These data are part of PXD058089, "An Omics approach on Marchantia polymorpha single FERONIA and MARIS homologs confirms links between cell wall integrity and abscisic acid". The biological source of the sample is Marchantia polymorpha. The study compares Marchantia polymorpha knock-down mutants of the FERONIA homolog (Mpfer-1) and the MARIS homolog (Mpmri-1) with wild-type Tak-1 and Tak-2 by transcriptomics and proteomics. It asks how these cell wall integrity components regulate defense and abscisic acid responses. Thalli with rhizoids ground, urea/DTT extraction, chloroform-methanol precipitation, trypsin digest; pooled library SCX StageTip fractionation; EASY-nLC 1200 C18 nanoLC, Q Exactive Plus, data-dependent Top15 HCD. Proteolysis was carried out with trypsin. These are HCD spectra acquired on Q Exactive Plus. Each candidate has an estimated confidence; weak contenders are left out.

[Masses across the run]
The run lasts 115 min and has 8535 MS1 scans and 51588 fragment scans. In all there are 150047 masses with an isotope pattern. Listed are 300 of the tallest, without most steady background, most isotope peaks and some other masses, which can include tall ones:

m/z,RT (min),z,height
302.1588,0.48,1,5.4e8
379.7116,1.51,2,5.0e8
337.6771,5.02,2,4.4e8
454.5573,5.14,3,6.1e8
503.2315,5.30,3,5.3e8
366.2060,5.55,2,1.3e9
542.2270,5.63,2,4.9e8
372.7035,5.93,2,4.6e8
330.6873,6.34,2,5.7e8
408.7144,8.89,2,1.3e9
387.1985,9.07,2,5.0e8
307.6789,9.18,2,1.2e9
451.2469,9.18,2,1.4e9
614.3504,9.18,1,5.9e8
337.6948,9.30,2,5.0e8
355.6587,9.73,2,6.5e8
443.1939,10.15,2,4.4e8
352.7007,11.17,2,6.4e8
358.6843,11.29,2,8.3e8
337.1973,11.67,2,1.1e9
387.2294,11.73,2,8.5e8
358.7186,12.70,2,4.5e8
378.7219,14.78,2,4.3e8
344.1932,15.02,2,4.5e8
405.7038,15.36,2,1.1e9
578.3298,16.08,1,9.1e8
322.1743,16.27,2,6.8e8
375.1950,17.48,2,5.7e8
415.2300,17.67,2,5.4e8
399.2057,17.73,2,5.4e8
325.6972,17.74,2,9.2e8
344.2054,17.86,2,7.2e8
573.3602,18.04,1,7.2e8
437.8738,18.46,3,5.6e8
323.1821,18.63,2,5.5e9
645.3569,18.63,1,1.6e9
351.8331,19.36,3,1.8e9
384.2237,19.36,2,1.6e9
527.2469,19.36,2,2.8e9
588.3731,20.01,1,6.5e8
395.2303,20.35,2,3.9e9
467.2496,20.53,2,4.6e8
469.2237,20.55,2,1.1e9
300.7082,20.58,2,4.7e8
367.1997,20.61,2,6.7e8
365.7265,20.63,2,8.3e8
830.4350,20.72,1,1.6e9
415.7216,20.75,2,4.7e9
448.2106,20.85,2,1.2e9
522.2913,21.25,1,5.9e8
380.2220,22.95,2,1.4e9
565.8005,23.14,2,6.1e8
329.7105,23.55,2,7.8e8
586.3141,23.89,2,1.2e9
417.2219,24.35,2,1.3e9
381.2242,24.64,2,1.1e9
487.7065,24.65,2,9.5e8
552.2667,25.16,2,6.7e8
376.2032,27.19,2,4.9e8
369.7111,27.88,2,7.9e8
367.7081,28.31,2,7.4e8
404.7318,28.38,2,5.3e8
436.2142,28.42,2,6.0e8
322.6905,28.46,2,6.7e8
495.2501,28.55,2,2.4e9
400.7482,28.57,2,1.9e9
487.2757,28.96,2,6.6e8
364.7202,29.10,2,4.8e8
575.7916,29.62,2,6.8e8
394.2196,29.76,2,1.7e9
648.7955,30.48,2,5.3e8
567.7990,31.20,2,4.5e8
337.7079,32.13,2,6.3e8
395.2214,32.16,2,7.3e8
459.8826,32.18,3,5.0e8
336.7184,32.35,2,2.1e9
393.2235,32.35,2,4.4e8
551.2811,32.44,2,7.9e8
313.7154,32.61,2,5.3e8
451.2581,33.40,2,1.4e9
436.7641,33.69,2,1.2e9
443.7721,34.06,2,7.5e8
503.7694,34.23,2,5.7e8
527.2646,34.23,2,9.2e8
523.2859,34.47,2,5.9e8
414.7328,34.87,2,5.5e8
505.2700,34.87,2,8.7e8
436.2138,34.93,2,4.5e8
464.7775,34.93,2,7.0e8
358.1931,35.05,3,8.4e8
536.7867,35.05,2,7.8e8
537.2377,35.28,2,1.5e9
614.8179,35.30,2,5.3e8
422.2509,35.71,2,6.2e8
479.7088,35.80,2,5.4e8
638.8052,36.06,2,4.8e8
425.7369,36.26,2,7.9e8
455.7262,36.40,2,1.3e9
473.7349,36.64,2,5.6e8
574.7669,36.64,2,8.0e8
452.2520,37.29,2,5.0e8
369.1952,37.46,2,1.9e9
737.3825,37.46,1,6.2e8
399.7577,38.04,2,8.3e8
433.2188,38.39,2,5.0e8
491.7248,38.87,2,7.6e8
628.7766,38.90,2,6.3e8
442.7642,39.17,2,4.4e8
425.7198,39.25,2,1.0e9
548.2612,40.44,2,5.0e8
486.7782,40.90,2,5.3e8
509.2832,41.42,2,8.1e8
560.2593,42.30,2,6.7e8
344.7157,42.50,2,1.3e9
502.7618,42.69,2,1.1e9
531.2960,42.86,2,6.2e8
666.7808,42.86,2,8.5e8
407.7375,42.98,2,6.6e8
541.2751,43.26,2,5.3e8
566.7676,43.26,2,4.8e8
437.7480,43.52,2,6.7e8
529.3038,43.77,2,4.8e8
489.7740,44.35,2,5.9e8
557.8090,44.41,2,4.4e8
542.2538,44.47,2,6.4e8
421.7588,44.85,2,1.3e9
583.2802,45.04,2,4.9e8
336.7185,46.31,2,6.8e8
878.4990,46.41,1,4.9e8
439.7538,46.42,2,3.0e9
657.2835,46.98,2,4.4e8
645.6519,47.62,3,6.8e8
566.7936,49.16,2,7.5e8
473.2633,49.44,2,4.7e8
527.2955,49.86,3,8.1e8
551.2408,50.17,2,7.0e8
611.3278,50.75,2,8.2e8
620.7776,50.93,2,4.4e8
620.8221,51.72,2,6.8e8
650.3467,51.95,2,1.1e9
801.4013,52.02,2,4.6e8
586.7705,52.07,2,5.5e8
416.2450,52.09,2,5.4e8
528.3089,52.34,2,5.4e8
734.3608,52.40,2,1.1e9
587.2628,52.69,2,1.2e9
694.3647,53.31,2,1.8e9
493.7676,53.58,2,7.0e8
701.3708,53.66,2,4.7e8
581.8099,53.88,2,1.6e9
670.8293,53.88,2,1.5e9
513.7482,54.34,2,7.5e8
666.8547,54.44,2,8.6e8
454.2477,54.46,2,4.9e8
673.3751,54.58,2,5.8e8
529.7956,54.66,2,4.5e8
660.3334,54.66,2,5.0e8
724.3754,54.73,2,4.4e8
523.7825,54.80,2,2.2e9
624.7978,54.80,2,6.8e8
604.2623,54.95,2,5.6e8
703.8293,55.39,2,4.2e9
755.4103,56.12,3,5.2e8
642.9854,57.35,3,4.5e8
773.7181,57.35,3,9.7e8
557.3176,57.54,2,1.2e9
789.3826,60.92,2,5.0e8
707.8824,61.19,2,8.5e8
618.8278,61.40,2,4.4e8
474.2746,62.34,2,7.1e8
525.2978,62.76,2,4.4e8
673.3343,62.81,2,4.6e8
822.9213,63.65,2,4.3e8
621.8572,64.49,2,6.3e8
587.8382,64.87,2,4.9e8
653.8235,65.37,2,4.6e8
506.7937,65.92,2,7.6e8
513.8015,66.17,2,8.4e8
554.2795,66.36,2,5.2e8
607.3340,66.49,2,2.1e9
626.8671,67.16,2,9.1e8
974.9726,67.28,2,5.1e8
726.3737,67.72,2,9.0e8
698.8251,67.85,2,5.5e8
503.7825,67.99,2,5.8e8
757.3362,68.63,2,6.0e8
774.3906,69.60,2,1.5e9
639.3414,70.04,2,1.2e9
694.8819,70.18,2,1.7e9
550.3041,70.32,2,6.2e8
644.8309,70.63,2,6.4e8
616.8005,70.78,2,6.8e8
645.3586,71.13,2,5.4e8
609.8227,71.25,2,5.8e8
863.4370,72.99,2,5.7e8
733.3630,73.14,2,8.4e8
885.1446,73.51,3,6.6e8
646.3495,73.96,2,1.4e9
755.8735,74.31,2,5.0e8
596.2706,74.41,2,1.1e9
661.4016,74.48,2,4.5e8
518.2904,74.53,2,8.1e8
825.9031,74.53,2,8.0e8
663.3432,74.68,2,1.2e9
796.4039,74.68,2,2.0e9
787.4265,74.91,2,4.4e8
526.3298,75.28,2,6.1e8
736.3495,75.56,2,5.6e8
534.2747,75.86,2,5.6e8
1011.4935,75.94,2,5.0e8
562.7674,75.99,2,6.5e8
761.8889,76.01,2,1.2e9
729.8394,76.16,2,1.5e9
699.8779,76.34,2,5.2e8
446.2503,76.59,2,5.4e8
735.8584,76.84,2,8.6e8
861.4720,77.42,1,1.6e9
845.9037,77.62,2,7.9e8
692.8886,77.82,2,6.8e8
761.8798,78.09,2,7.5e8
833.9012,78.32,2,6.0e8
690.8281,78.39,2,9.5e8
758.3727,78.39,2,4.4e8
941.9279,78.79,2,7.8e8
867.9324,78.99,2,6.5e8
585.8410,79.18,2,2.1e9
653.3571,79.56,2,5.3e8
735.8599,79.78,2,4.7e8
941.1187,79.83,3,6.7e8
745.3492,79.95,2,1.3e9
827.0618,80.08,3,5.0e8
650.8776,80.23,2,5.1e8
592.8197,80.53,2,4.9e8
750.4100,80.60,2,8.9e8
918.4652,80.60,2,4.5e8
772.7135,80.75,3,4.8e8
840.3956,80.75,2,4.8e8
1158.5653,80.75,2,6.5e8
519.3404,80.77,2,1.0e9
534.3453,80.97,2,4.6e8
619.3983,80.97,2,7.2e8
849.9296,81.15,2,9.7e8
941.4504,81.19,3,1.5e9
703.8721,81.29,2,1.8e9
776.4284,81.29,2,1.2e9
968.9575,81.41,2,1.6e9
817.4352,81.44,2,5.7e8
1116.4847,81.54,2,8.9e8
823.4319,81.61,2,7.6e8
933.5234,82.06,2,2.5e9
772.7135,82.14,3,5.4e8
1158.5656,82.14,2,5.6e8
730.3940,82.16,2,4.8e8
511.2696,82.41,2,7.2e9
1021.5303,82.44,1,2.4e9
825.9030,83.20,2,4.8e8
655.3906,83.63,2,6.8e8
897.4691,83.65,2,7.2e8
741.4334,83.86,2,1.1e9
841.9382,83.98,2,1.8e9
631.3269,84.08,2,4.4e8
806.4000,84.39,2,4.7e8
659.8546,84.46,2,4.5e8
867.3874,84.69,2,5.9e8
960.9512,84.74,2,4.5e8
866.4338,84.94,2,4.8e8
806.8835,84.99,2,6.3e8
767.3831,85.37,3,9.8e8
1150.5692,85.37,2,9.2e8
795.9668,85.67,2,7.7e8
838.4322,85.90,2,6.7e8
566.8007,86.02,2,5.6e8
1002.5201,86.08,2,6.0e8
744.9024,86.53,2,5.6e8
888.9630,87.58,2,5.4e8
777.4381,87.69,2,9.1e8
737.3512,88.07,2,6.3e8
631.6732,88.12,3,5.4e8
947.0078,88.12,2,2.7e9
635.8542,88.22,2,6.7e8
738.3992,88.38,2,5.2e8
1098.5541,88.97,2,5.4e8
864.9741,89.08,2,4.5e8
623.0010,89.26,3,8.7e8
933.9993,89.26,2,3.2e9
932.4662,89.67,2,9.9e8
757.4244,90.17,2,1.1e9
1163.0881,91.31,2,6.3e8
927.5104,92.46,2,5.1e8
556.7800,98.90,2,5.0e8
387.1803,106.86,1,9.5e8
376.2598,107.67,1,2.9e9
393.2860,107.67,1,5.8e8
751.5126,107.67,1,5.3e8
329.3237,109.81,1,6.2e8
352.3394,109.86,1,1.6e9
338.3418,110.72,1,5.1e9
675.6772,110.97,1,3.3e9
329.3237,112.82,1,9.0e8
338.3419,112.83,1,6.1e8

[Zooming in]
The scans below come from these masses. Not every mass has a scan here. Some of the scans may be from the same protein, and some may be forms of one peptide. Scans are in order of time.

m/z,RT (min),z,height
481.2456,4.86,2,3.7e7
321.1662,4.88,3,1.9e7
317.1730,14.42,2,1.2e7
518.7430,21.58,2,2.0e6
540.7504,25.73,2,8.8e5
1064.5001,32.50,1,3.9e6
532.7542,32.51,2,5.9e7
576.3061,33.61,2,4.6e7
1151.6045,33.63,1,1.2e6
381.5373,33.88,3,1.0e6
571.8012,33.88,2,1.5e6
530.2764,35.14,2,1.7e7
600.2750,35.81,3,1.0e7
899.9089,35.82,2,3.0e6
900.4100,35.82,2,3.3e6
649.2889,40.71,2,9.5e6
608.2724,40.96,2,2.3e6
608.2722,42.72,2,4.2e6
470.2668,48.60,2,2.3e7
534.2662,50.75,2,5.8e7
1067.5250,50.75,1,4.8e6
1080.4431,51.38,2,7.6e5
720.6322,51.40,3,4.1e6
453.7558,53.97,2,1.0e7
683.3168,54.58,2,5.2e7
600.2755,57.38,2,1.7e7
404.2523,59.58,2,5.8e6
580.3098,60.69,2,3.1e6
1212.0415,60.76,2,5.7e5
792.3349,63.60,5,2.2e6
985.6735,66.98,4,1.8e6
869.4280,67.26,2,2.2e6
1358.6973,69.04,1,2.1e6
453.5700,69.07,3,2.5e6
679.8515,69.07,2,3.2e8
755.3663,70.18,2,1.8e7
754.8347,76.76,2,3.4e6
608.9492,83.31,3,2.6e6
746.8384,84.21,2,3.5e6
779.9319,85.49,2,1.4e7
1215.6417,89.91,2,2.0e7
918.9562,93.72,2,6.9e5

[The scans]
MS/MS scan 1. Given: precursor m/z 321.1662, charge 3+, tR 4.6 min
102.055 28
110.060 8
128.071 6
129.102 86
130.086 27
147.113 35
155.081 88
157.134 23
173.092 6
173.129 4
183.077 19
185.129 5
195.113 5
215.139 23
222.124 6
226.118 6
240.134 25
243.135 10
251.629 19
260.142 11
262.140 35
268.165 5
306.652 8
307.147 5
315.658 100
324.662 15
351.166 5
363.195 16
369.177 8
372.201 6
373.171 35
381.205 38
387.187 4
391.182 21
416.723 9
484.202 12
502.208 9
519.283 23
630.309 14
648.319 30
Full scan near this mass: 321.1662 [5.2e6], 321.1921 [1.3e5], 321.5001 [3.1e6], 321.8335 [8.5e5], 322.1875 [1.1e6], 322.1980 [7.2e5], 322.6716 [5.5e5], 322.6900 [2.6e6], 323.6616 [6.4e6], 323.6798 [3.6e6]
Annotated peaks: y1 147.11; y2 262.14; y3 391.18; y4++ 260.14; y5 648.32; y5++ 324.66; y6++ 381.21; y7++ 416.72; y1-H2O 129.10; y1-NH3 130.09; y3-H2O 373.17; y4-NH3++ 251.63; y5-H2O 630.31; y5-H2O++ 315.66; y6-H2O++ 372.20; b2-H2O 183.08; a1 102.06; a2 173.09; internal AL-CO 157.13; internal AL 185.13; internal LE-CO 215.14; internal LE 243.14; internal EKE-H2O 369.18; internal EKE 387.19
Rank 1: EALEKEDK
Chance of being right: 99%
Source protein: Hyaluronan/mRNA-binding protein domain-containing protein (Mp_4g04410, A0AAF6B6A8)

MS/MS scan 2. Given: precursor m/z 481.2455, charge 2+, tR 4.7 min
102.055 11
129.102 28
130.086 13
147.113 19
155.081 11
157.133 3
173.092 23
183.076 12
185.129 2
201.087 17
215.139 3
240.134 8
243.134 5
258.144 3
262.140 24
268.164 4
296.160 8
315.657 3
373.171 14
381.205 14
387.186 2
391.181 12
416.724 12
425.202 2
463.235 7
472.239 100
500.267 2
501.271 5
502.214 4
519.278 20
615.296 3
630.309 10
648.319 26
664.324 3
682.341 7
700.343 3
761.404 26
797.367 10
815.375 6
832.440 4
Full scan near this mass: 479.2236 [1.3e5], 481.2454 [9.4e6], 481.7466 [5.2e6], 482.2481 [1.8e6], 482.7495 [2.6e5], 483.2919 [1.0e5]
The same neutral mass as scan 1, at another charge and at about the same time. The peaks in common include that scan's y1, y2, y3, y5, y6++ and y7++.
Annotated peaks: y1 147.11; y2 262.14; y3 391.18; y4 519.28; y5 648.32; y6 761.40; y6++ 381.21; y7 832.44; y7++ 416.72; b2 201.09; b7 815.38; y1-H2O 129.10; y1-NH3 130.09; y3-H2O 373.17; y4-H2O 501.27; y5-H2O 630.31; y5-H2O++ 315.66; b2-H2O 183.08; b3-H2O 296.16; b4-H2O 425.20; b6-H2O 682.34; b7-H2O 797.37; a1 102.06; a2 173.09; precursor-H2O++ 472.24; internal AL-CO 157.13; internal AL 185.13; internal LE-CO 215.14; internal EK-H2O 240.13; internal LE 243.13; internal EK 258.14; internal EKE 387.19; internal LEKE 500.27; internal EKED 502.21
Rank 1: EALEKEDK
Chance of being right: 99%
Source protein: Hyaluronan/mRNA-binding protein domain-containing protein (Mp_4g04410, A0AAF6B6A8)

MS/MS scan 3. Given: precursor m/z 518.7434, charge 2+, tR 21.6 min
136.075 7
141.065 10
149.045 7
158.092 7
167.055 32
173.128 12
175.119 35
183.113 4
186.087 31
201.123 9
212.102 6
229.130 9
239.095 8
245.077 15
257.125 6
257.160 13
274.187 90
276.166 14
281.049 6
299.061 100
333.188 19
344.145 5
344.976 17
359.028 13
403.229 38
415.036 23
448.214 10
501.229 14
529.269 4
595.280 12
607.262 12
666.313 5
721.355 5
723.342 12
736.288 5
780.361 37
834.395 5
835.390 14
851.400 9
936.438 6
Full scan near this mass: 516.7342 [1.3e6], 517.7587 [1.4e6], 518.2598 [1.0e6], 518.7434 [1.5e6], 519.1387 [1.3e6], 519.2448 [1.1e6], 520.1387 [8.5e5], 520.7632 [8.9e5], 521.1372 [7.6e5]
Annotated peaks: y1 175.12; y3 333.19; y4 448.21; y5 595.28; y6 666.31; y7 723.34; y8 780.36; y9 851.40; b3 186.09; b4 257.13; y2-NH3 229.13; a3 158.09
Rank 1: GGAAGGAFN(+0.98)SAR
Chance of being right: 99%
Source protein: Hyaluronan/mRNA-binding protein domain-containing protein (Mp_4g04410, A0AAF6B6A8)

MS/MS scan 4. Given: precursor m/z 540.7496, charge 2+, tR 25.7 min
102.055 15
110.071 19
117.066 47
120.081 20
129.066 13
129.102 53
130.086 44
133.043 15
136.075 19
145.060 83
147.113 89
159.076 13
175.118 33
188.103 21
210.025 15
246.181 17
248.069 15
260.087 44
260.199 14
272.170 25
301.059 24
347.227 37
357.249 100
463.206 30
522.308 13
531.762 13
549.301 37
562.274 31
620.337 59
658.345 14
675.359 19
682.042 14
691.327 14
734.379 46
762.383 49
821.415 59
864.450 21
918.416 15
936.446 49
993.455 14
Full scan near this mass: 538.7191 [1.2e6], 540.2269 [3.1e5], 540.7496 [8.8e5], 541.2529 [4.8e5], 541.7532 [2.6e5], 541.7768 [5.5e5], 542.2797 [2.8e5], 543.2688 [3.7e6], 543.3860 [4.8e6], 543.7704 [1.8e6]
Annotated peaks: y1 147.11; y2 246.18; y3 347.23; y4 549.30; y5 620.34; y6 734.38; y7 821.42; y8 936.45; y9 993.46; b2 145.06; b3 260.09; y1-H2O 129.10; y1-NH3 130.09; a2 117.07
Rank 1: SGDSNAW(+15.99)TVK
Chance of being right: 90%
Source protein: Dirigent protein (AXG93_4831s1470, A0A176WAM8)

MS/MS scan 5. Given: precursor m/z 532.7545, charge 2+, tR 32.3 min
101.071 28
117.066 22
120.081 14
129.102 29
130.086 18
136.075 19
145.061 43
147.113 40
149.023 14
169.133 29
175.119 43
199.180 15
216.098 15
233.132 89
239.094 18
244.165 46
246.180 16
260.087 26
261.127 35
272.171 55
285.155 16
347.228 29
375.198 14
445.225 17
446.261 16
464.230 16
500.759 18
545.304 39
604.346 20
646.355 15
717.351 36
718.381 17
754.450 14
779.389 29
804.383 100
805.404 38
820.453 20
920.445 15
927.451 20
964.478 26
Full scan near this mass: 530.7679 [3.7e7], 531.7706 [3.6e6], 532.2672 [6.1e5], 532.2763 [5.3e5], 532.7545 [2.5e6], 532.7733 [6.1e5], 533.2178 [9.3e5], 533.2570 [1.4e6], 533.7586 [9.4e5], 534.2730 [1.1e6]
Against scan 4, the neutral mass is about 15.99 Da lighter. Shared peaks include scan 4's b2, b3, y1, y2 and y3. Moved by the same mass: that scan's y5 to 604.35, y6 to 718.38, y8 to 920.45.
Annotated peaks: y1 147.11; y2 246.18; y3 347.23; y5 604.35; y6 718.38; y8 920.45; b2 145.06; b3 260.09; y1-H2O 129.10; y1-NH3 130.09; a2 117.07
Rank 1: SGDSNAWTVK
Chance of being right: 95%
Source protein: Dirigent protein (AXG93_4831s1470, A0A176WAM8)

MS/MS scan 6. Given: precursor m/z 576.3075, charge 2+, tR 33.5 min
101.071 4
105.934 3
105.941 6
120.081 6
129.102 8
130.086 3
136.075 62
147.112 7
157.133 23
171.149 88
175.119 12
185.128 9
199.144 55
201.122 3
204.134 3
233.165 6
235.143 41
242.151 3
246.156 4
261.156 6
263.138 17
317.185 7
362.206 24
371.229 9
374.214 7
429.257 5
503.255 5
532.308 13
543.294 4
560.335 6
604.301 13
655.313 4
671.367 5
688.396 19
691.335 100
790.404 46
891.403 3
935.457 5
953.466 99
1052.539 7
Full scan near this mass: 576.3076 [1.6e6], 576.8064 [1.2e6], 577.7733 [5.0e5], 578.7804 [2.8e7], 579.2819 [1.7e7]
Annotated peaks: y1 175.12; y2 246.16; y3 374.21; y4 503.26; y5 604.30; y6 691.34; y7 790.40; y8 953.47; y9 1052.54; b2 199.14; b3 362.21; y8-H2O 935.46; a2 171.15; internal VY-CO 235.14; internal VY 263.14; Imm-Q 101.07; Imm-Y 136.08
Rank 1: VVYVSTEQAR
Chance of being right: 99%
Source protein: Dipeptidylpeptidase IV N-terminal domain-containing protein (Mp_4g00210, A0AAF6B4S6)

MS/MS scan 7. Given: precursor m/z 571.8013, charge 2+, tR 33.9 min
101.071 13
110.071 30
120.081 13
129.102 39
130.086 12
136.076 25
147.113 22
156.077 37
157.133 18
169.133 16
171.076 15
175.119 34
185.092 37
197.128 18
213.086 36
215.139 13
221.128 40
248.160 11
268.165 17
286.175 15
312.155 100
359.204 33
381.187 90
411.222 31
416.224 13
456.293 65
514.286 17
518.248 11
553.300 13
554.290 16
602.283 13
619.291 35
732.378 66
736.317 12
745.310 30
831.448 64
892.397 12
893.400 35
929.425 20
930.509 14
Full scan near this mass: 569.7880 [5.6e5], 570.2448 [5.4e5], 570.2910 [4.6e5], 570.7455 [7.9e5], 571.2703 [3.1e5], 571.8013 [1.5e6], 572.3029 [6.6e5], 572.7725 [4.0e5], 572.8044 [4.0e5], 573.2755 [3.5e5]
Annotated peaks: y1 156.08; y4 381.19; y5 518.25; y6 619.29; y7 732.38; y8 831.45; y8++ 416.22; y10++ 514.29; b2 213.09; b3 312.16; b4 411.22; b9 930.51; a2 185.09; internal PV-CO 169.13; internal PV 197.13; internal IT 215.14; Imm-H 110.07
Rank 1: DPVVITHPAGH
Chance of being right: 99%
Source protein: Serine hydrolase domain-containing protein (AXG93_773s1030, A0A176WCA1)

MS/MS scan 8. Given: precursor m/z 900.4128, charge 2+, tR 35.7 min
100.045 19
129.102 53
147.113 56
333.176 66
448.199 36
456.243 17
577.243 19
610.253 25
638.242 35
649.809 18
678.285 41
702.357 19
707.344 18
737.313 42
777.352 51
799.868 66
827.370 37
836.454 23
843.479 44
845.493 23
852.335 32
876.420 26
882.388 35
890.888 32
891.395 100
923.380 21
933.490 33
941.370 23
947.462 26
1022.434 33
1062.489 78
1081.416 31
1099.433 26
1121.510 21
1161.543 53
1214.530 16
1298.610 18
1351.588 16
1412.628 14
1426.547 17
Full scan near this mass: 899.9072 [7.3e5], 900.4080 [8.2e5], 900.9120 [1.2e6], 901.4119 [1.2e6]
Annotated peaks: y1 147.11; y3 333.18; y4 448.20; y5 577.24; y6 678.29; y7 777.35; y8 876.42; y9 947.46; y10 1062.49; y11 1161.54; y12 1298.61; y12++ 649.81; y13 1412.63; y15++ 799.87; b6 638.24; b7 737.31; b8 852.34; b9 923.38; b10 1022.43; b11 1121.51; b13 1351.59; y1-H2O 129.10; a6 610.25; precursor-H2O++ 890.89; precursor-NH3++ 891.40
Rank 1: AEGENHVDAVVTEDGEK as its M+1 isotope
Chance of being right: 99%
Source protein: Hyaluronan/mRNA-binding protein domain-containing protein (Mp_4g04410, A0AAF6B6A8)

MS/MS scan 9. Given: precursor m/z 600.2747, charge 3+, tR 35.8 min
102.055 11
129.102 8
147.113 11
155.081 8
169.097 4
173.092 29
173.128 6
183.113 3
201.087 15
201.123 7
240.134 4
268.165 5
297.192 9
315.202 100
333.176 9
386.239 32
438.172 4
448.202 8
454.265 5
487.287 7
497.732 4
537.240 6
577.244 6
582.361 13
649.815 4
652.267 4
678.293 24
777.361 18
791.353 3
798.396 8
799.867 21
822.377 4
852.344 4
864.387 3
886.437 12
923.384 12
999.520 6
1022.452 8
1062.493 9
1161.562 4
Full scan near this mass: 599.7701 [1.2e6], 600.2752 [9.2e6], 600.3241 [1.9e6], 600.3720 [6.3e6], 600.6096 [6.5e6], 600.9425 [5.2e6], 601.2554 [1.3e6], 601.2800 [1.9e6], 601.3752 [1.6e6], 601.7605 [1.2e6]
Annotated peaks: y1 147.11; y3 333.18; y4 448.20; y5 577.24; y6 678.29; y7 777.36; y10 1062.49; y11 1161.56; y12++ 649.82; y15++ 799.87; y16++ 864.39; b2 201.09; b8 852.34; b9 923.38; b10 1022.45; y1-H2O 129.10; y15-NH3++ 791.35; a2 173.09; internal VT-CO 173.13; internal VT-H2O 183.11; internal VT 201.12; internal GENH 438.17; Imm-E 102.06
Rank 1: AEGENHVDAVVTEDGEK
Chance of being right: 99%
Source protein: Hyaluronan/mRNA-binding protein domain-containing protein (Mp_4g04410, A0AAF6B6A8)

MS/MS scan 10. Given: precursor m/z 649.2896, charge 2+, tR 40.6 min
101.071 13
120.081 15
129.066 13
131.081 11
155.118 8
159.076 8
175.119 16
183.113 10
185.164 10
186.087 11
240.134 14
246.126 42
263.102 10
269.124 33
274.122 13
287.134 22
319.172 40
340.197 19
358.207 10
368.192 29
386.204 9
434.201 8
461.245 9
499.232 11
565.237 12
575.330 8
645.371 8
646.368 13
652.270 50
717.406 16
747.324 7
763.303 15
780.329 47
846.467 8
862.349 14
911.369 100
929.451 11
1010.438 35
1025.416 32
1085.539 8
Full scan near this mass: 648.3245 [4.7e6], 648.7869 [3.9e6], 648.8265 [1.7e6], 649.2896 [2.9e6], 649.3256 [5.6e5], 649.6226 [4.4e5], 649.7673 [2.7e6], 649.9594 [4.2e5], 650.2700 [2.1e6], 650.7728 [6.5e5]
Annotated peaks: y1 175.12; y3 319.17; y4 434.20; y5 565.24; y6 652.27; y7 780.33; y8 911.37; y9 1010.44; b2 129.07; b3 186.09; b4 287.13; b5 386.20; y7-NH3 763.30; b4-H2O 269.12; b5-H2O 368.19; b6-H2O 499.23; a2 101.07; a5 358.21; internal GT-CO 131.08; internal GT 159.08
Rank 1: GAGTVMQSMDGSR as its M+1 isotope
Chance of being right: 99%
Source protein: 3'(2'),5'-bisphosphate nucleotidase (AXG93_4697s1090, A0A176VPY3)

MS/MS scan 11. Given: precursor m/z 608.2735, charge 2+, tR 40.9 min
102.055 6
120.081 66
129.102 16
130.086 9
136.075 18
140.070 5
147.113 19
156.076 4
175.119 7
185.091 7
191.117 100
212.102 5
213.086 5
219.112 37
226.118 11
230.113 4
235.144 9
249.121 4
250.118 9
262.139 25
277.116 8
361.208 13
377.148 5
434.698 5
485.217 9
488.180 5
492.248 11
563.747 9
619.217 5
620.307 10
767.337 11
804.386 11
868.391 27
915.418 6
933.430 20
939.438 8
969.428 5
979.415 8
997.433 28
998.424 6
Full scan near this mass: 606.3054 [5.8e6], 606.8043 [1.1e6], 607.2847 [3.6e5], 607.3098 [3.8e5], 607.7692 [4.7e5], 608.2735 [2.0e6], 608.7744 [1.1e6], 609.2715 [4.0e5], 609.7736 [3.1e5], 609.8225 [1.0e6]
Annotated peaks: y1 147.11; y2 262.14; y3 361.21; y4 492.25; y5 620.31; y6 767.34; y7 868.39; y7++ 434.70; y8 997.43; b2 219.11; y1-H2O 129.10; y1-NH3 130.09; y7-CH4SO 804.39; y8-CH4SO 933.43; y8-H2O 979.42; y9-H2O++ 563.75; a2 191.12; internal FE-CO 249.12; internal FE 277.12; internal TM(+15.99)Q 377.15; Imm-E 102.06; Imm-F 120.08
Rank 1: AFETM(+15.99)QMVDK
Chance of being right: 99%
Source protein: Hyaluronan/mRNA-binding protein domain-containing protein (Mp_4g04410, A0AAF6B6A8)

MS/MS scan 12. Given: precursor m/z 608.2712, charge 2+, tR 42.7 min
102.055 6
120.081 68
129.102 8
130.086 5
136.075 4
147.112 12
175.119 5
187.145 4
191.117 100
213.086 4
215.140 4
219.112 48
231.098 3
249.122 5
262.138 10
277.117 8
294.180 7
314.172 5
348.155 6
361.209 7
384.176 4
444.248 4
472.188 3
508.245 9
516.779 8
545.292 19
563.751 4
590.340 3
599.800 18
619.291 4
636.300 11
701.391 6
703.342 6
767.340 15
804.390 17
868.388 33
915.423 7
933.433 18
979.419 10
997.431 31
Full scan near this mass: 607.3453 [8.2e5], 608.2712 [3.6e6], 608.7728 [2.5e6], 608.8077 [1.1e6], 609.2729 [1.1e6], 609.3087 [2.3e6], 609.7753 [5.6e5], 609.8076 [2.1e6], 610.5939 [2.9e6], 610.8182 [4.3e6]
Same precursor as scan 11, but 2 min later. A modification may sit on another residue here, which would move the fragments between the two sites. Shared peaks include scan 11's b2, y1, y2, y3, y6, y7 and y8.
Annotated peaks: y1 147.11; y2 262.14; y3 361.21; y4 508.25; y5 636.30; y6 767.34; y6++ 384.18; y7 868.39; y8 997.43; b2 219.11; b3 348.16; y1-H2O 129.10; y1-NH3 130.09; y6-CH4SO 703.34; y7-CH4SO 804.39; y8-CH4SO 933.43; y8-H2O 979.42; y9-H2O++ 563.75; a2 191.12; internal ET-H2O 213.09; internal ET 231.10; internal FE-CO 249.12; internal FE 277.12; Imm-E 102.06; Imm-F 120.08
Rank 1: AFETMQM(+15.99)VDK
Chance of being right: 99%
Source protein: Hyaluronan/mRNA-binding protein domain-containing protein (Mp_4g04410, A0AAF6B6A8)

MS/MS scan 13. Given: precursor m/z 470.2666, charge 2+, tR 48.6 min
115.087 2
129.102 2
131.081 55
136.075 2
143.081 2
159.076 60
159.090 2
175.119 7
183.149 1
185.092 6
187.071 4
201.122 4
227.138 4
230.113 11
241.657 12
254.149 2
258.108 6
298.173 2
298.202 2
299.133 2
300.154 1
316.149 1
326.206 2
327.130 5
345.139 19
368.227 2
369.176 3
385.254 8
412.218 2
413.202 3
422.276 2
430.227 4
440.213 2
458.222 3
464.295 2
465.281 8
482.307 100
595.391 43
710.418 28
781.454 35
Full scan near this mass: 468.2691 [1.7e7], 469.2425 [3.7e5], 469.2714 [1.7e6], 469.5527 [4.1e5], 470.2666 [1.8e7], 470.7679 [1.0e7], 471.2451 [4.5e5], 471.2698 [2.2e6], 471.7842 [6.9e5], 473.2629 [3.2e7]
Annotated peaks: y1 175.12; y3 385.25; y4 482.31; y4++ 241.66; y5 595.39; y5++ 298.20; y6 710.42; y7 781.45; b2 159.08; b3 230.11; b4 345.14; b5 458.22; y3-NH3 368.23; y4-H2O 464.30; y4-NH3 465.28; b4-H2O 327.13; b5-H2O 440.21; a2 131.08; a5 430.23; internal AA-CO 115.09; internal AA 143.08; internal AD 187.07; internal AAD 258.11; internal ADL 300.15
Rank 1: SAADLPPIR
Chance of being right: 99%
Source protein: Serine hydrolase domain-containing protein (AXG93_773s1030, A0A176WCA1)

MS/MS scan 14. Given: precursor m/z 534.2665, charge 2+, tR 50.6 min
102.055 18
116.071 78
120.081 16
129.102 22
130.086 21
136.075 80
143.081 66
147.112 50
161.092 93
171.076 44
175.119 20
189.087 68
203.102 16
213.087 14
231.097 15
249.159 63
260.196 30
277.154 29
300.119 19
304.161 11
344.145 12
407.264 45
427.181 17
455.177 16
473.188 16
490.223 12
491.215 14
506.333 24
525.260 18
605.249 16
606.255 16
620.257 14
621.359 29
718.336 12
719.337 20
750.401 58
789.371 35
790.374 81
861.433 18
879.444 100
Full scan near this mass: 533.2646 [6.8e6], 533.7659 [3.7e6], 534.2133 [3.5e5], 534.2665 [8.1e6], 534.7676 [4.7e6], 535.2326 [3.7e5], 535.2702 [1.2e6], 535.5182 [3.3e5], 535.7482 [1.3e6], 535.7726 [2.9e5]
Annotated peaks: y1 147.11; y2 260.20; y3 407.26; y4 506.33; y5 621.36; y6 750.40; y7 879.44; b2 189.09; y1-H2O 129.10; y1-NH3 130.09; y7-H2O 861.43; b2-H2O 171.08; b3-H2O 300.12; a2 161.09; precursor-H2O++ 525.26; internal TE-CO 203.10; internal TE-H2O 213.09; internal TE 231.10; internal EDV 344.15; internal EEDV 473.19; internal EDVF 491.22; Imm-E 102.06; Imm-F 120.08
Rank 1: STEEDVFIK
Chance of being right: 99%
Source protein: Hyaluronan/mRNA-binding protein domain-containing protein (Mp_4g04410, A0AAF6B6A8)

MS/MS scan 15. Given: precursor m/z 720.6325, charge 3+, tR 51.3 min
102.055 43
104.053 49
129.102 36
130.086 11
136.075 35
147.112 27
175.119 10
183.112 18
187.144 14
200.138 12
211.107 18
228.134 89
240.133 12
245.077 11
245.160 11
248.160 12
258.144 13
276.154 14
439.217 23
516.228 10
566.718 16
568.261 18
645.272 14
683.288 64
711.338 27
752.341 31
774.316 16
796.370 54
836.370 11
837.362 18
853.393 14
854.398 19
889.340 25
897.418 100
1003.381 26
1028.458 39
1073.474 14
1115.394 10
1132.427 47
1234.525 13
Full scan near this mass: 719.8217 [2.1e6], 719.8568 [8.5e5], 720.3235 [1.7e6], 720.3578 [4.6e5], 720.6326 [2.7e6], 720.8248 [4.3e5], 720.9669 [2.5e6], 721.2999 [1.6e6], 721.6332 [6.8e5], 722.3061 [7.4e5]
Annotated peaks: y1 147.11; y2 276.15; y3 439.22; y4 568.26; y5 683.29; y6 796.37; y7 897.42; y8 1028.46; b2 258.14; b4 516.23; b5 645.27; b6 774.32; b7 889.34; b8 1003.38; b9 1132.43; b9++ 566.72; y1-H2O 129.10; y1-NH3 130.09; y3-H2O++ 211.11; b2-H2O 240.13; b9-NH3 1115.39; internal ED 245.08; Imm-E 102.06; Imm-M 104.05; Imm-Y 136.08
Rank 1: KEEEEEDNEMTLDEYEK
Chance of being right: 99%
Source protein: Hyaluronan/mRNA-binding protein domain-containing protein (Mp_4g04410, A0AAF6B6A8)

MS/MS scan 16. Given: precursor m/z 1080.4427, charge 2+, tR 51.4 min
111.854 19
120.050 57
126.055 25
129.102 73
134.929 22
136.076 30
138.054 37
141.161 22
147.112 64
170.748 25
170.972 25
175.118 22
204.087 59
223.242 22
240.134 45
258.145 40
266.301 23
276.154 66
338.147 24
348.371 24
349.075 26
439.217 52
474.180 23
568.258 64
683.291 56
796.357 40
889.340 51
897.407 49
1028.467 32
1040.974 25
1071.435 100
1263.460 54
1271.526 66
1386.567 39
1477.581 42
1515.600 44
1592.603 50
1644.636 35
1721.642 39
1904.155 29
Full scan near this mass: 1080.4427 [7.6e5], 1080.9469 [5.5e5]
Same neutral mass as scan 15, in a different charge state and at about the same time. Shared peaks include scan 15's y1, y2, y3, y4, y5, y6, y7 and y8.
Annotated peaks: y1 147.11; y2 276.15; y3 439.22; y4 568.26; y5 683.29; y6 796.36; y7 897.41; y8 1028.47; y10 1271.53; y11 1386.57; y12 1515.60; y13 1644.64; b2 258.15; b7 889.34; b10 1263.46; b12 1477.58; b13 1592.60; b14 1721.64; y1-H2O 129.10; b2-H2O 240.13; precursor-H2O++ 1071.44; Imm-Y 136.08
Rank 1: KEEEEEDNEMTLDEYEK
Chance of being right: 99%
Source protein: Hyaluronan/mRNA-binding protein domain-containing protein (Mp_4g04410, A0AAF6B6A8)

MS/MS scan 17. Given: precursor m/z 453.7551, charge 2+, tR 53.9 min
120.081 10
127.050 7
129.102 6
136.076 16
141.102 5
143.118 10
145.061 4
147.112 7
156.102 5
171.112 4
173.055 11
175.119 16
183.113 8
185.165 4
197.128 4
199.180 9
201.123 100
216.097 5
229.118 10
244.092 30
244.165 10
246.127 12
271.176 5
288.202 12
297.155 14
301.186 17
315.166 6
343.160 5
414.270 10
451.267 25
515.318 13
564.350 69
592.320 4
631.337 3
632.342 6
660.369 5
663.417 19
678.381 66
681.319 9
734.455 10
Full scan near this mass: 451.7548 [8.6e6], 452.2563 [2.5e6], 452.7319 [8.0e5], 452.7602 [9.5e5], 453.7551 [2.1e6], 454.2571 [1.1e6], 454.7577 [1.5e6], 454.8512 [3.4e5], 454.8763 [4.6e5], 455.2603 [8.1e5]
Annotated peaks: y1 175.12; y2 288.20; y3 451.27; y4 564.35; y5 663.42; y6 734.46; b2 173.06; b3 244.09; b4 343.16; y2-NH3 271.18; a2 145.06; a3 216.10; a4 315.17; Imm-Y 136.08
Rank 1: GDAVIYLR
Chance of being right: 99%
Source protein: 3'(2'),5'-bisphosphate nucleotidase (AXG93_4697s1090, A0A176VPY3)

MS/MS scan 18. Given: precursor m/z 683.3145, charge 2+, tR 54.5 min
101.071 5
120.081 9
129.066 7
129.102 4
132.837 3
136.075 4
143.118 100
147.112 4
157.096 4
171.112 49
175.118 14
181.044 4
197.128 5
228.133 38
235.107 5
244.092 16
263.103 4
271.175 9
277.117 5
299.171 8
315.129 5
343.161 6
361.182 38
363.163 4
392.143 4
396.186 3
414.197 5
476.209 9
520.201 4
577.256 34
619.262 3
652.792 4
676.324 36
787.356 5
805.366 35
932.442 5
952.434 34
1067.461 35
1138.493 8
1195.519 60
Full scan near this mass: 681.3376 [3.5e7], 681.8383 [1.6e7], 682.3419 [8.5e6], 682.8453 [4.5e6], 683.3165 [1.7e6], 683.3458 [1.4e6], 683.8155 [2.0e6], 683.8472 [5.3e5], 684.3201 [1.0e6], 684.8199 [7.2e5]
Annotated peaks: y1 175.12; y3 361.18; y4 476.21; y5 577.26; y6 676.32; y7 805.37; y8 952.43; y9 1067.46; y10 1138.49; y11 1195.52; b2 171.11; b3 228.13; b4 299.17; b5 414.20; y7-H2O 787.36; b5-H2O 396.19; a2 143.12; a4 271.18; internal GA-CO 101.07; internal GA 129.07; internal VG-CO 129.10; internal VG 157.10; internal DF-CO 235.11; internal GAD 244.09; internal DF 263.10; internal FE 277.12; internal VGAD 343.16; internal DFE 392.14; Imm-F 120.08
Rank 1: AVGADFEVTDGER
Chance of being right: 90%
Source protein: Coatomer subunit beta' (Mp_3g04060, A0AAF6AX93)

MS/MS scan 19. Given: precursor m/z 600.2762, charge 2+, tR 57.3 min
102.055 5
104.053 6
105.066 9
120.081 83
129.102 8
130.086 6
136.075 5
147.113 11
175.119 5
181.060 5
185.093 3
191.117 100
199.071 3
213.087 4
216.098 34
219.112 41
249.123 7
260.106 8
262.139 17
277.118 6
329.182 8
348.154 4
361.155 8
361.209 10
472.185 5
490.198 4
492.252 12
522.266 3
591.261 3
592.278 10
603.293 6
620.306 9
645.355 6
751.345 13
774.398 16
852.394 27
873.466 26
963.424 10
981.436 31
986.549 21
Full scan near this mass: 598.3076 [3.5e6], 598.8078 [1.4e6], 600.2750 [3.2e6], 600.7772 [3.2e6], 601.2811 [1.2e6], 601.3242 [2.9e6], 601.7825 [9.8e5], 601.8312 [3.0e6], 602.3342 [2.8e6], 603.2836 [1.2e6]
Relative to scan 12, the neutral mass is about 15.99 Da lighter. Shared peaks include that scan's b2, b3, y1, y2 and y3. Moved by the same mass: that scan's y4 to 492.25, y5 to 620.31, y6 to 751.35, y7 to 852.39, y8 to 981.44.
Annotated peaks: y1 147.11; y2 262.14; y3 361.21; y4 492.25; y5 620.31; y6 751.35; y7 852.39; y8 981.44; b2 219.11; b3 348.15; y1-H2O 129.10; y1-NH3 130.09; y8-H2O 963.42; a2 191.12; internal FE-CO 249.12; internal MQ 260.11; internal FE 277.12; internal TMQ 361.16; internal ETMQ 490.20; Imm-E 102.06; Imm-M 104.05; Imm-F 120.08
Rank 1: AFETMQMVDK
Chance of being right: 99%
Source protein: Hyaluronan/mRNA-binding protein domain-containing protein (Mp_4g04410, A0AAF6B6A8)

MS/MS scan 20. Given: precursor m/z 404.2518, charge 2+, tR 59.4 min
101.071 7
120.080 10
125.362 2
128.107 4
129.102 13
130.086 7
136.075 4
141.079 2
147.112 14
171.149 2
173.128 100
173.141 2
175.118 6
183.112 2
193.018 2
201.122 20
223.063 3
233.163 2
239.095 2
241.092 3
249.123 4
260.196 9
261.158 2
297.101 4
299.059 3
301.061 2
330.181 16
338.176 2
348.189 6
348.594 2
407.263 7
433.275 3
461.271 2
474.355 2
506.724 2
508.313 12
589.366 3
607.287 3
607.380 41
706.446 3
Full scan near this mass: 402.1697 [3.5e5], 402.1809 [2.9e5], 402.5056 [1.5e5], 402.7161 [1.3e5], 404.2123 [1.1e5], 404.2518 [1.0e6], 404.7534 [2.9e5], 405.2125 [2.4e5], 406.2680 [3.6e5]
Annotated peaks: y1 147.11; y2 260.20; y3 407.26; y4 508.31; y5 607.38; y6 706.45; b2 201.12; y1-H2O 129.10; y1-NH3 130.09; y5-H2O 589.37; b2-H2O 183.11; a2 173.13; internal FL-CO 233.16; internal TF 249.12; internal FL 261.16; internal VTF-H2O 330.18; internal VTF 348.19; internal VTFL 461.27; Imm-F 120.08
Rank 1: TVVTFLK
Chance of being right: 99%
Source protein: Serine hydrolase domain-containing protein (AXG93_773s1030, A0A176WCA1)

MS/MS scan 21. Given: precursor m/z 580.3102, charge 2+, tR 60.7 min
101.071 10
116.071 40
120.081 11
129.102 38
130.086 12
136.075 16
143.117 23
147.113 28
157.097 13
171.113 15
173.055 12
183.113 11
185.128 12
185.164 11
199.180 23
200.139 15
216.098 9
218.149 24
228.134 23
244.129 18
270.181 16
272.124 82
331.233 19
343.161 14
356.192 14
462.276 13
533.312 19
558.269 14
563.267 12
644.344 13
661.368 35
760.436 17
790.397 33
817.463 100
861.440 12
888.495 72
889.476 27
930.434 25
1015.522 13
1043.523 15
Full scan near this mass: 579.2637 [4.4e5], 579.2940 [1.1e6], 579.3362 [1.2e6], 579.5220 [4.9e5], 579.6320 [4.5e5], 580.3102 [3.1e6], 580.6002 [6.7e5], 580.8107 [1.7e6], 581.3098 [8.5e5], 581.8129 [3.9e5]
Annotated peaks: y1 147.11; y2 218.15; y3 331.23; y4 462.28; y5 533.31; y6 661.37; y7 760.44; y8 817.46; y9 888.50; b2 173.06; b3 272.12; b4 343.16; y1-H2O 129.10; y1-NH3 130.09; y2-H2O 200.14; y6-NH3 644.34; a3 244.13; internal VA-CO 143.12; internal GV 157.10; internal VA 171.11; internal IA 185.13; internal VQ 228.13; internal AGVQ 356.19; Imm-Q 101.07
Rank 1: GDVAGVQAMIAK
Chance of being right: 99%
Source protein: Protein kinase domain-containing protein (Mp_4g07790, A0AAF6B7J5)

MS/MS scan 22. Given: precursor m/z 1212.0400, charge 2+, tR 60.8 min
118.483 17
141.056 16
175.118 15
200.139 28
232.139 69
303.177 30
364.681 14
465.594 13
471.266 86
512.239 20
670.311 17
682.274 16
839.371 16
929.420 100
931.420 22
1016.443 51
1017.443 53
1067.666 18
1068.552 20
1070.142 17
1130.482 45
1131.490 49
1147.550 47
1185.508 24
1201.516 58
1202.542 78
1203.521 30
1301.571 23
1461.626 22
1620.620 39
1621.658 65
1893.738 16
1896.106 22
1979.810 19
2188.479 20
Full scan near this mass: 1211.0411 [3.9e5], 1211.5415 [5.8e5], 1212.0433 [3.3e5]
Annotated peaks: none
Rank 1: unidentified

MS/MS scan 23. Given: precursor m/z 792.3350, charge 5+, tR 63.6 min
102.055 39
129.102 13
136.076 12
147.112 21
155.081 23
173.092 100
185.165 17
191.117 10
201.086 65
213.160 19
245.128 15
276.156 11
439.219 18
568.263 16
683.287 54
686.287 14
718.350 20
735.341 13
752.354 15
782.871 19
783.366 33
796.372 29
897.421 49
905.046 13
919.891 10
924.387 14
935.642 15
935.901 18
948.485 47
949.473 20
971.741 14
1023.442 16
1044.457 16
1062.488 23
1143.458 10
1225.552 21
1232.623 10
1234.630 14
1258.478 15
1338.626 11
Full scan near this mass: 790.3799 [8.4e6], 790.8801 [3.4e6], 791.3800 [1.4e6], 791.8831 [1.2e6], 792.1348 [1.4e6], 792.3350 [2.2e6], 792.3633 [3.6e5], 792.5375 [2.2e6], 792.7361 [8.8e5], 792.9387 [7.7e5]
Annotated peaks: y1 147.11; y2 276.16; y3 439.22; y4 568.26; y5 683.29; y6 796.37; y7 897.42; y8 1044.46; b2 201.09; b10 1023.44; b26+++ 971.74; y1-H2O 129.10; a2 173.09; Imm-E 102.06; Imm-Y 136.08
Rank 1: AEGEN(+0.98)HVDAVVTEDGEKKEEEEEDNEM(+15.99)TLDEYEK as its M+1 isotope
Chance of being right: 90%
Source protein: Hyaluronan/mRNA-binding protein domain-containing protein (Mp_4g04410, A0AAF6B6A8)

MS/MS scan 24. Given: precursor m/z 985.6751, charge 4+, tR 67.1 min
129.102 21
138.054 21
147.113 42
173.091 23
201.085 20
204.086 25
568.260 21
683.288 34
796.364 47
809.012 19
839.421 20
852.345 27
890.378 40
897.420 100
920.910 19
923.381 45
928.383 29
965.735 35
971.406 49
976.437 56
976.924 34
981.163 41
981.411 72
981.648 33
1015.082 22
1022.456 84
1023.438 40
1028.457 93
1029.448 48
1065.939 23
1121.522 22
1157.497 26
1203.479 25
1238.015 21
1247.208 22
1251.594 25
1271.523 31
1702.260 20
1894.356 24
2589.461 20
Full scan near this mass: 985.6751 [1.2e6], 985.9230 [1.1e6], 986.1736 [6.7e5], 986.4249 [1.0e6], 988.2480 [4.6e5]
Compared with scan 15, the neutral mass is about 1779.80 Da heavier. Recurring here: scan 15's y1, y4, y5, y6, y7 and y8.
Annotated peaks: y1 147.11; y4 568.26; y5 683.29; y6 796.36; y7 897.42; y8 1028.46; y9 1157.50; y10 1271.52; y32+++ 1247.21; b2 201.09; b8 852.35; b9 923.38; b10 1022.46; b11 1121.52; b22+++ 809.01; b24+++ 890.38; b25+++ 928.38; b26+++ 971.41; b27+++ 1015.08; y1-H2O 129.10; a2 173.09; precursor-H2O++++ 981.16; precursor-NH3++++ 981.41
Rank 1: AEGENHVDAVVTEDGEKKEEEEEDNEMTLDEYEK
Chance of being right: 90%
Source protein: Hyaluronan/mRNA-binding protein domain-containing protein (Mp_4g04410, A0AAF6B6A8)

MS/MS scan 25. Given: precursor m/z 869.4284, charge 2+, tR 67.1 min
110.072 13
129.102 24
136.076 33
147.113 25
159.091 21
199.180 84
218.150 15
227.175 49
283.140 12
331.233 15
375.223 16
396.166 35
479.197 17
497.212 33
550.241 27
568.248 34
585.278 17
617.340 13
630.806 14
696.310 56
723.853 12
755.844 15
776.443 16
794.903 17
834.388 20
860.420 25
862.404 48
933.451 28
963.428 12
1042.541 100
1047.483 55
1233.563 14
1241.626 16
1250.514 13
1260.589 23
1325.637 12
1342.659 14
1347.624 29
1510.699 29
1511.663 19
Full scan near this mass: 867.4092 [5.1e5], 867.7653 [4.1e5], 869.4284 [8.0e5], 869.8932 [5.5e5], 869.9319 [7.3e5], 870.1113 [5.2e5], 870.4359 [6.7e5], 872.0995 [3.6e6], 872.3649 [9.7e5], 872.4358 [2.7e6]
Annotated peaks: y1 147.11; y3 375.22; y5 617.34; y10 1042.54; y12 1241.63; y13 1342.66; b3 396.17; b4 497.21; b5 568.25; b6 696.31; y1-H2O 129.10; y13-NH3 1325.64; b4-H2O 479.20; b5-H2O 550.24; precursor-H2O++ 860.42; Imm-H 110.07
Rank 1: (-17.03)-QFHTAQPAAADEIVEK
Chance of being right: 90%
Source protein: Serine hydrolase domain-containing protein (AXG93_773s1030, A0A176WCA1)
Probably mixed in: IIYGGSVNAGNC(+57.02)AELAK, 2+, precursor 868.94. Ions: y2 218.15; b2 227.18; y3 331.23; y8 862.40; y10 1047.48; y14 1347.62; y15 1510.70

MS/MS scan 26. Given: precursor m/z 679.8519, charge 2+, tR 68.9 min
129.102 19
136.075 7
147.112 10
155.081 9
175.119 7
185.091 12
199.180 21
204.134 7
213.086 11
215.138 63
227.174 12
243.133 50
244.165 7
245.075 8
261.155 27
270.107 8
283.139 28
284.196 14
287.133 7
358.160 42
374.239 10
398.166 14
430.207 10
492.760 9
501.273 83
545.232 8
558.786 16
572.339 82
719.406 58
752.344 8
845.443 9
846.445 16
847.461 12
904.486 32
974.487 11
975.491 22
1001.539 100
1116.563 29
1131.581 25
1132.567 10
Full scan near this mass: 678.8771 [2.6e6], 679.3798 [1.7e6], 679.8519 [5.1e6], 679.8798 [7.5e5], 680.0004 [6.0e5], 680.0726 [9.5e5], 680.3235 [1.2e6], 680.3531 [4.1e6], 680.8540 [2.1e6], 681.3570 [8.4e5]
Annotated peaks: y1 147.11; y2 204.13; y3 261.16; y4 374.24; y6 572.34; y7 719.41; y8 847.46; y9 904.49; y10 1001.54; y10++ 501.27; y11 1116.56; y11++ 558.79; b2 243.13; b3 358.16; y1-H2O 129.10; y10-NH3++ 492.76; a2 215.14; internal PG 155.08; internal DP-CO 185.09; internal DP 213.09; internal ED 245.08; internal DPG 270.11; internal PGQ 283.14; internal DPGQ 398.17; internal PGQF 430.21
Rank 1: IEDPGQFPTLGGK
Chance of being right: 99%
Source protein: Hyaluronan/mRNA-binding protein domain-containing protein (Mp_4g04410, A0AAF6B6A8)

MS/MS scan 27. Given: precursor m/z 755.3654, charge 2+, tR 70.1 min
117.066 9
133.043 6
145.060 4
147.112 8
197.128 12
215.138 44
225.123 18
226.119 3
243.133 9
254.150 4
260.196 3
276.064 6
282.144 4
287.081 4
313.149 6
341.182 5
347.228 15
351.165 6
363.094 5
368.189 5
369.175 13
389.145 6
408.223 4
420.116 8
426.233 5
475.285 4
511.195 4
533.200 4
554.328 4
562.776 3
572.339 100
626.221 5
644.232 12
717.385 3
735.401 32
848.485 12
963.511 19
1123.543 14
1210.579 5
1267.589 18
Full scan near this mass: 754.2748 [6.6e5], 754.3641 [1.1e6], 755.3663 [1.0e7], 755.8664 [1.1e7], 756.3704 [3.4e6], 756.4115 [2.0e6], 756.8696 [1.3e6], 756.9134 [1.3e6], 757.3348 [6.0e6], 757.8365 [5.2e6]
Annotated peaks: y1 147.11; y2 260.20; y3 347.23; y4 475.29; y5 572.34; y6 735.40; y7 848.49; y8 963.51; y9 1123.54; y10 1210.58; y11 1267.59; b2 243.13; y5-H2O 554.33; y6-H2O 717.39; b2-H2O 225.12; b3-H2O 282.14; b4-H2O 369.18; b6-H2O 644.23; a2 215.14; internal GS-CO 117.07; internal GS 145.06; internal PQ 226.12; internal C(+57.02)D 276.06; internal PQS 313.15; internal SC(+57.02)D 363.09; internal C(+57.02)DL 389.15; internal GSC(+57.02)D 420.12; internal PQSL 426.23; Imm-C(cam) 133.04
Rank 1: ELGSC(+57.02)DLYPQSLK
Chance of being right: 99%
Source protein: Coatomer subunit beta' (Mp_3g04060, A0AAF6AX93)

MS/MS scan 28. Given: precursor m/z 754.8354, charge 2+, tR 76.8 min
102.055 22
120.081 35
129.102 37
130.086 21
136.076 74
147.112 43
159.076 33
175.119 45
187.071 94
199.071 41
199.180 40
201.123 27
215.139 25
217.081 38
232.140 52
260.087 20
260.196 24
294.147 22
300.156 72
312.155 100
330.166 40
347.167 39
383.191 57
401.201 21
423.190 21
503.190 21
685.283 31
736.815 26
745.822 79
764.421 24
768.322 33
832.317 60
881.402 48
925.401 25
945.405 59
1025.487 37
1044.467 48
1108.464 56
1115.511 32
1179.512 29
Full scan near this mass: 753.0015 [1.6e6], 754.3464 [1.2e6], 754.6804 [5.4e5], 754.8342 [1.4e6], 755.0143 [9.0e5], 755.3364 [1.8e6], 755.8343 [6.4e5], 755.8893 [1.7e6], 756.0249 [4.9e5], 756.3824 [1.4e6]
Annotated peaks: y1 147.11; y3 423.19; y5 685.28; y6 832.32; y7 945.41; y8 1108.46; y9 1179.51; b2 217.08; b3 330.17; b4 401.20; y1-H2O 129.10; y1-NH3 130.09; y6-CH4SO 768.32; y7-CH4SO 881.40; y8-CH4SO 1044.47; y9-CH4SO 1115.51; b2-H2O 199.07; b3-H2O 312.16; b4-H2O 383.19; a1 102.06; precursor-H2O++ 745.82; internal SL 201.12; Imm-F 120.08; Imm-Y 136.08
Rank 1: ESLAYIM(+15.99)DFM(+15.99)EK
Chance of being right: 99%
Source protein: Serine hydrolase domain-containing protein (AXG93_773s1030, A0A176WCA1)

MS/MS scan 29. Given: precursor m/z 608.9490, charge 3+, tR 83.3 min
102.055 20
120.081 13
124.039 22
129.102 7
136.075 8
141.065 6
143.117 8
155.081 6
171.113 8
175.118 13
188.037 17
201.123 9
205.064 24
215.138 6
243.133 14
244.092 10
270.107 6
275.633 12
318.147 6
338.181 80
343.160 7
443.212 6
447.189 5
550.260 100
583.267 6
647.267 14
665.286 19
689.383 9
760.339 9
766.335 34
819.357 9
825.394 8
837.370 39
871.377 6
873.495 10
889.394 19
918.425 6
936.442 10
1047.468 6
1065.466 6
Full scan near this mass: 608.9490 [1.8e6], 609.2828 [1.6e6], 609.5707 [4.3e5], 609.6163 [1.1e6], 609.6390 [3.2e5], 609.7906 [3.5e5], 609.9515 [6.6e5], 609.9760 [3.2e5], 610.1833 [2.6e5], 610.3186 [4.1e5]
Annotated peaks: y1 175.12; y2 338.18; y4 550.26; y4++ 275.63; y5 665.29; y6 766.34; y7 837.37; y8 936.44; b2 205.06; b3 318.15; b4 447.19; b6 647.27; b8 889.39; y7-H2O 819.36; y8-H2O 918.43; y9-H2O 1047.47; b2-CH4SO 141.07; b6-CH4SO 583.27; b8-CH4SO 825.39; b8-H2O 871.38; internal VA-CO 143.12; internal VA 171.11; internal LE-CO 215.14; internal LE 243.13; internal LEEA 443.21; Imm-E 102.06; Imm-Y 136.08
Rank 1: GM(+15.99)LEEALEVATDPDYR
Chance of being right: 99%
Source protein: Coatomer subunit beta' (Mp_3g04060, A0AAF6AX93)

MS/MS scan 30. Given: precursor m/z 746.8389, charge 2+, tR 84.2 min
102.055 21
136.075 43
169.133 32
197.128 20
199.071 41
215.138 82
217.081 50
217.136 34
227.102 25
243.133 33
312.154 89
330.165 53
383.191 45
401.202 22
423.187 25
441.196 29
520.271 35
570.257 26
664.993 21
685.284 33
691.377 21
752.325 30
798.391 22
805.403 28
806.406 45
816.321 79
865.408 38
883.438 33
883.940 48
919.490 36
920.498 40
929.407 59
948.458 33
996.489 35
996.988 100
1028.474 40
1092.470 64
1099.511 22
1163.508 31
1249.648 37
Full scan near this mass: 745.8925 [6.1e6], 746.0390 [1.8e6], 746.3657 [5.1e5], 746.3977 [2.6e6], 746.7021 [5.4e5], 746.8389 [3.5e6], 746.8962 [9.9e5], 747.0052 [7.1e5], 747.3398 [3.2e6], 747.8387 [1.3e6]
Compared with scan 28, the neutral mass is about 15.99 Da lighter. The peaks in common include scan 28's b2, b3, b4, y3 and y5. Shifted by that mass: scan 28's y6 to 816.32, y7 to 929.41, y8 to 1092.47, y9 to 1163.51.
Annotated peaks: y3 423.19; y4 570.26; y5 685.28; y6 816.32; y7 929.41; y8 1092.47; y9 1163.51; b2 217.08; b3 330.17; b4 401.20; y6-CH4SO 752.33; y7-CH4SO 865.41; y8-CH4SO 1028.47; y9-CH4SO 1099.51; b2-H2O 199.07; b3-H2O 312.15; b4-H2O 383.19; a1 102.06; Imm-Y 136.08
Rank 1: ESLAYIMDFM(+15.99)EK
Chance of being right: 99%
Source protein: Serine hydrolase domain-containing protein (AXG93_773s1030, A0A176WCA1)

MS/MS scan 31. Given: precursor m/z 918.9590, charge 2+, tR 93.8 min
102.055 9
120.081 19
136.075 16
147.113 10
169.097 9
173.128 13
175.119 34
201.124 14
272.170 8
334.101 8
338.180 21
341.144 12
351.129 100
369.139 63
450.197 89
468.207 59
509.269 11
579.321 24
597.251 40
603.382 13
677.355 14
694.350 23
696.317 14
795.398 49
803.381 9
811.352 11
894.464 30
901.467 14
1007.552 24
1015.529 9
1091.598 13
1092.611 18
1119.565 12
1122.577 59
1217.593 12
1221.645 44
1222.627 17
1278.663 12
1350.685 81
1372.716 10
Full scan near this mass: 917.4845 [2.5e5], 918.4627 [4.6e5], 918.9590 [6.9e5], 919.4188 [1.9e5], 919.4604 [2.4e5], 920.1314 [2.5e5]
Annotated peaks: none
Rank 1: unassigned

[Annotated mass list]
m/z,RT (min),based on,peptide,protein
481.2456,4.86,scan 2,EALEKEDK,Hyaluronan/mRNA-binding protein domain-containing protein (A0AAF6B6A8)
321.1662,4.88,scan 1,EALEKEDK,Hyaluronan/mRNA-binding protein domain-containing protein (A0AAF6B6A8)
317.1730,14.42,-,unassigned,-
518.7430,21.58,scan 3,GGAAGGAFN(+0.98)SAR,Hyaluronan/mRNA-binding protein domain-containing protein (A0AAF6B6A8)
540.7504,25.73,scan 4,SGDSNAW(+15.99)TVK,Dirigent protein (A0A176WAM8)
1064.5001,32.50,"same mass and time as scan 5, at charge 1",SGDSNAWTVK,Dirigent protein (A0A176WAM8)
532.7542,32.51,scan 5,SGDSNAWTVK,Dirigent protein (A0A176WAM8)
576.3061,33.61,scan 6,VVYVSTEQAR,Dipeptidylpeptidase IV N-terminal domain-containing protein (A0AAF6B4S6)
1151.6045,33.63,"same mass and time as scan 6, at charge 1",VVYVSTEQAR,Dipeptidylpeptidase IV N-terminal domain-containing protein (A0AAF6B4S6)
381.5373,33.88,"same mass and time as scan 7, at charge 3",DPVVITHPAGH,Serine hydrolase domain-containing protein (A0A176WCA1)
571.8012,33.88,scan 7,DPVVITHPAGH,Serine hydrolase domain-containing protein (A0A176WCA1)
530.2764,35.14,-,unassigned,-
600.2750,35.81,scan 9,AEGENHVDAVVTEDGEK,Hyaluronan/mRNA-binding protein domain-containing protein (A0AAF6B6A8)
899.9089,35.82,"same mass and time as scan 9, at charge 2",AEGENHVDAVVTEDGEK,Hyaluronan/mRNA-binding protein domain-containing protein (A0AAF6B6A8)
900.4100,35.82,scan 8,AEGENHVDAVVTEDGEK as its M+1 isotope,Hyaluronan/mRNA-binding protein domain-containing protein (A0AAF6B6A8)
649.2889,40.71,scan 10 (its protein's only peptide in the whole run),GAGTVMQSMDGSR as its M+1 isotope,"3'(2'),5'-bisphosphate nucleotidase (A0A176VPY3) (rests on one peptide)"
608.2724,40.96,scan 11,AFETM(+15.99)QMVDK,Hyaluronan/mRNA-binding protein domain-containing protein (A0AAF6B6A8)
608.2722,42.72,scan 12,AFETMQM(+15.99)VDK,Hyaluronan/mRNA-binding protein domain-containing protein (A0AAF6B6A8)
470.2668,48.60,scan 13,SAADLPPIR,Serine hydrolase domain-containing protein (A0A176WCA1)
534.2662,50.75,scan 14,STEEDVFIK,Hyaluronan/mRNA-binding protein domain-containing protein (A0AAF6B6A8)
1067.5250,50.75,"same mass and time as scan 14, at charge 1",STEEDVFIK,Hyaluronan/mRNA-binding protein domain-containing protein (A0AAF6B6A8)
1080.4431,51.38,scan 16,KEEEEEDNEMTLDEYEK,Hyaluronan/mRNA-binding protein domain-containing protein (A0AAF6B6A8)
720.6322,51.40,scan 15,KEEEEEDNEMTLDEYEK,Hyaluronan/mRNA-binding protein domain-containing protein (A0AAF6B6A8)
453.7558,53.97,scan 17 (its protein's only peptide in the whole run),GDAVIYLR,"3'(2'),5'-bisphosphate nucleotidase (A0A176VPY3) (rests on one peptide)"
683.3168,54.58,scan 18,AVGADFEVTDGER,Coatomer subunit beta' (A0AAF6AX93)
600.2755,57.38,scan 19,AFETMQMVDK,Hyaluronan/mRNA-binding protein domain-containing protein (A0AAF6B6A8)
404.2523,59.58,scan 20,TVVTFLK,Serine hydrolase domain-containing protein (A0A176WCA1)
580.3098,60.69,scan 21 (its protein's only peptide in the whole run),GDVAGVQAMIAK,Protein kinase domain-containing protein (A0AAF6B7J5) (rests on one peptide)
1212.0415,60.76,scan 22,unassigned,-
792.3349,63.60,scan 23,AEGEN(+0.98)HVDAVVTEDGEKKEEEEEDNEM(+15.99)TLDEYEK as its M+1 isotope,Hyaluronan/mRNA-binding protein domain-containing protein (A0AAF6B6A8)
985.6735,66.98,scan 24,AEGENHVDAVVTEDGEKKEEEEEDNEMTLDEYEK,Hyaluronan/mRNA-binding protein domain-containing protein (A0AAF6B6A8)
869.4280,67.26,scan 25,(-17.03)-QFHTAQPAAADEIVEK,Serine hydrolase domain-containing protein (A0A176WCA1)
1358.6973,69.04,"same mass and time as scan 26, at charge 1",IEDPGQFPTLGGK,Hyaluronan/mRNA-binding protein domain-containing protein (A0AAF6B6A8)
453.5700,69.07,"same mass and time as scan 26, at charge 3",IEDPGQFPTLGGK,Hyaluronan/mRNA-binding protein domain-containing protein (A0AAF6B6A8)
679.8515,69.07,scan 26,IEDPGQFPTLGGK,Hyaluronan/mRNA-binding protein domain-containing protein (A0AAF6B6A8)
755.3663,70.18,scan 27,ELGSC(+57.02)DLYPQSLK,Coatomer subunit beta' (A0AAF6AX93)
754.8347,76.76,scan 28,ESLAYIM(+15.99)DFM(+15.99)EK,Serine hydrolase domain-containing protein (A0A176WCA1)
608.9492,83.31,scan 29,GM(+15.99)LEEALEVATDPDYR,Coatomer subunit beta' (A0AAF6AX93)
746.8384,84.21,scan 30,ESLAYIMDFM(+15.99)EK,Serine hydrolase domain-containing protein (A0A176WCA1)
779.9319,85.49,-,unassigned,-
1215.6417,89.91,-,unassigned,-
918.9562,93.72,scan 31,unassigned,-

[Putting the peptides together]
- Scans 1, 2, 3, 8, 9, 11, 12, 14, 15, 16, 19, 23, 24 and 26: 8 peptides of Hyaluronan/mRNA-binding protein domain-containing protein (Mp_4g04410, A0AAF6B6A8). These scans cover residues 247-280, 304-313, 315-323, 336-343, 389-400 and 407-419 of its 419 residues.
- Scans 7, 13, 20, 25, 28 and 30: 5 peptides of Serine hydrolase domain-containing protein (AXG93_773s1030, A0A176WCA1). These scans cover residues 82-93, 157-165, 216-226 and 238-260 of its 260 residues.
- Scans 10 and 17: 2 peptides of 3'(2'),5'-bisphosphate nucleotidase (AXG93_4697s1090, A0A176VPY3). These scans cover residues 244-256 and 316-323 of its 404 residues.
- Scans 18, 27 and 29: 3 peptides of Coatomer subunit beta' (Mp_3g04060, A0AAF6AX93). These scans cover residues 329-341, 348-360 and 630-645 of its 916 residues.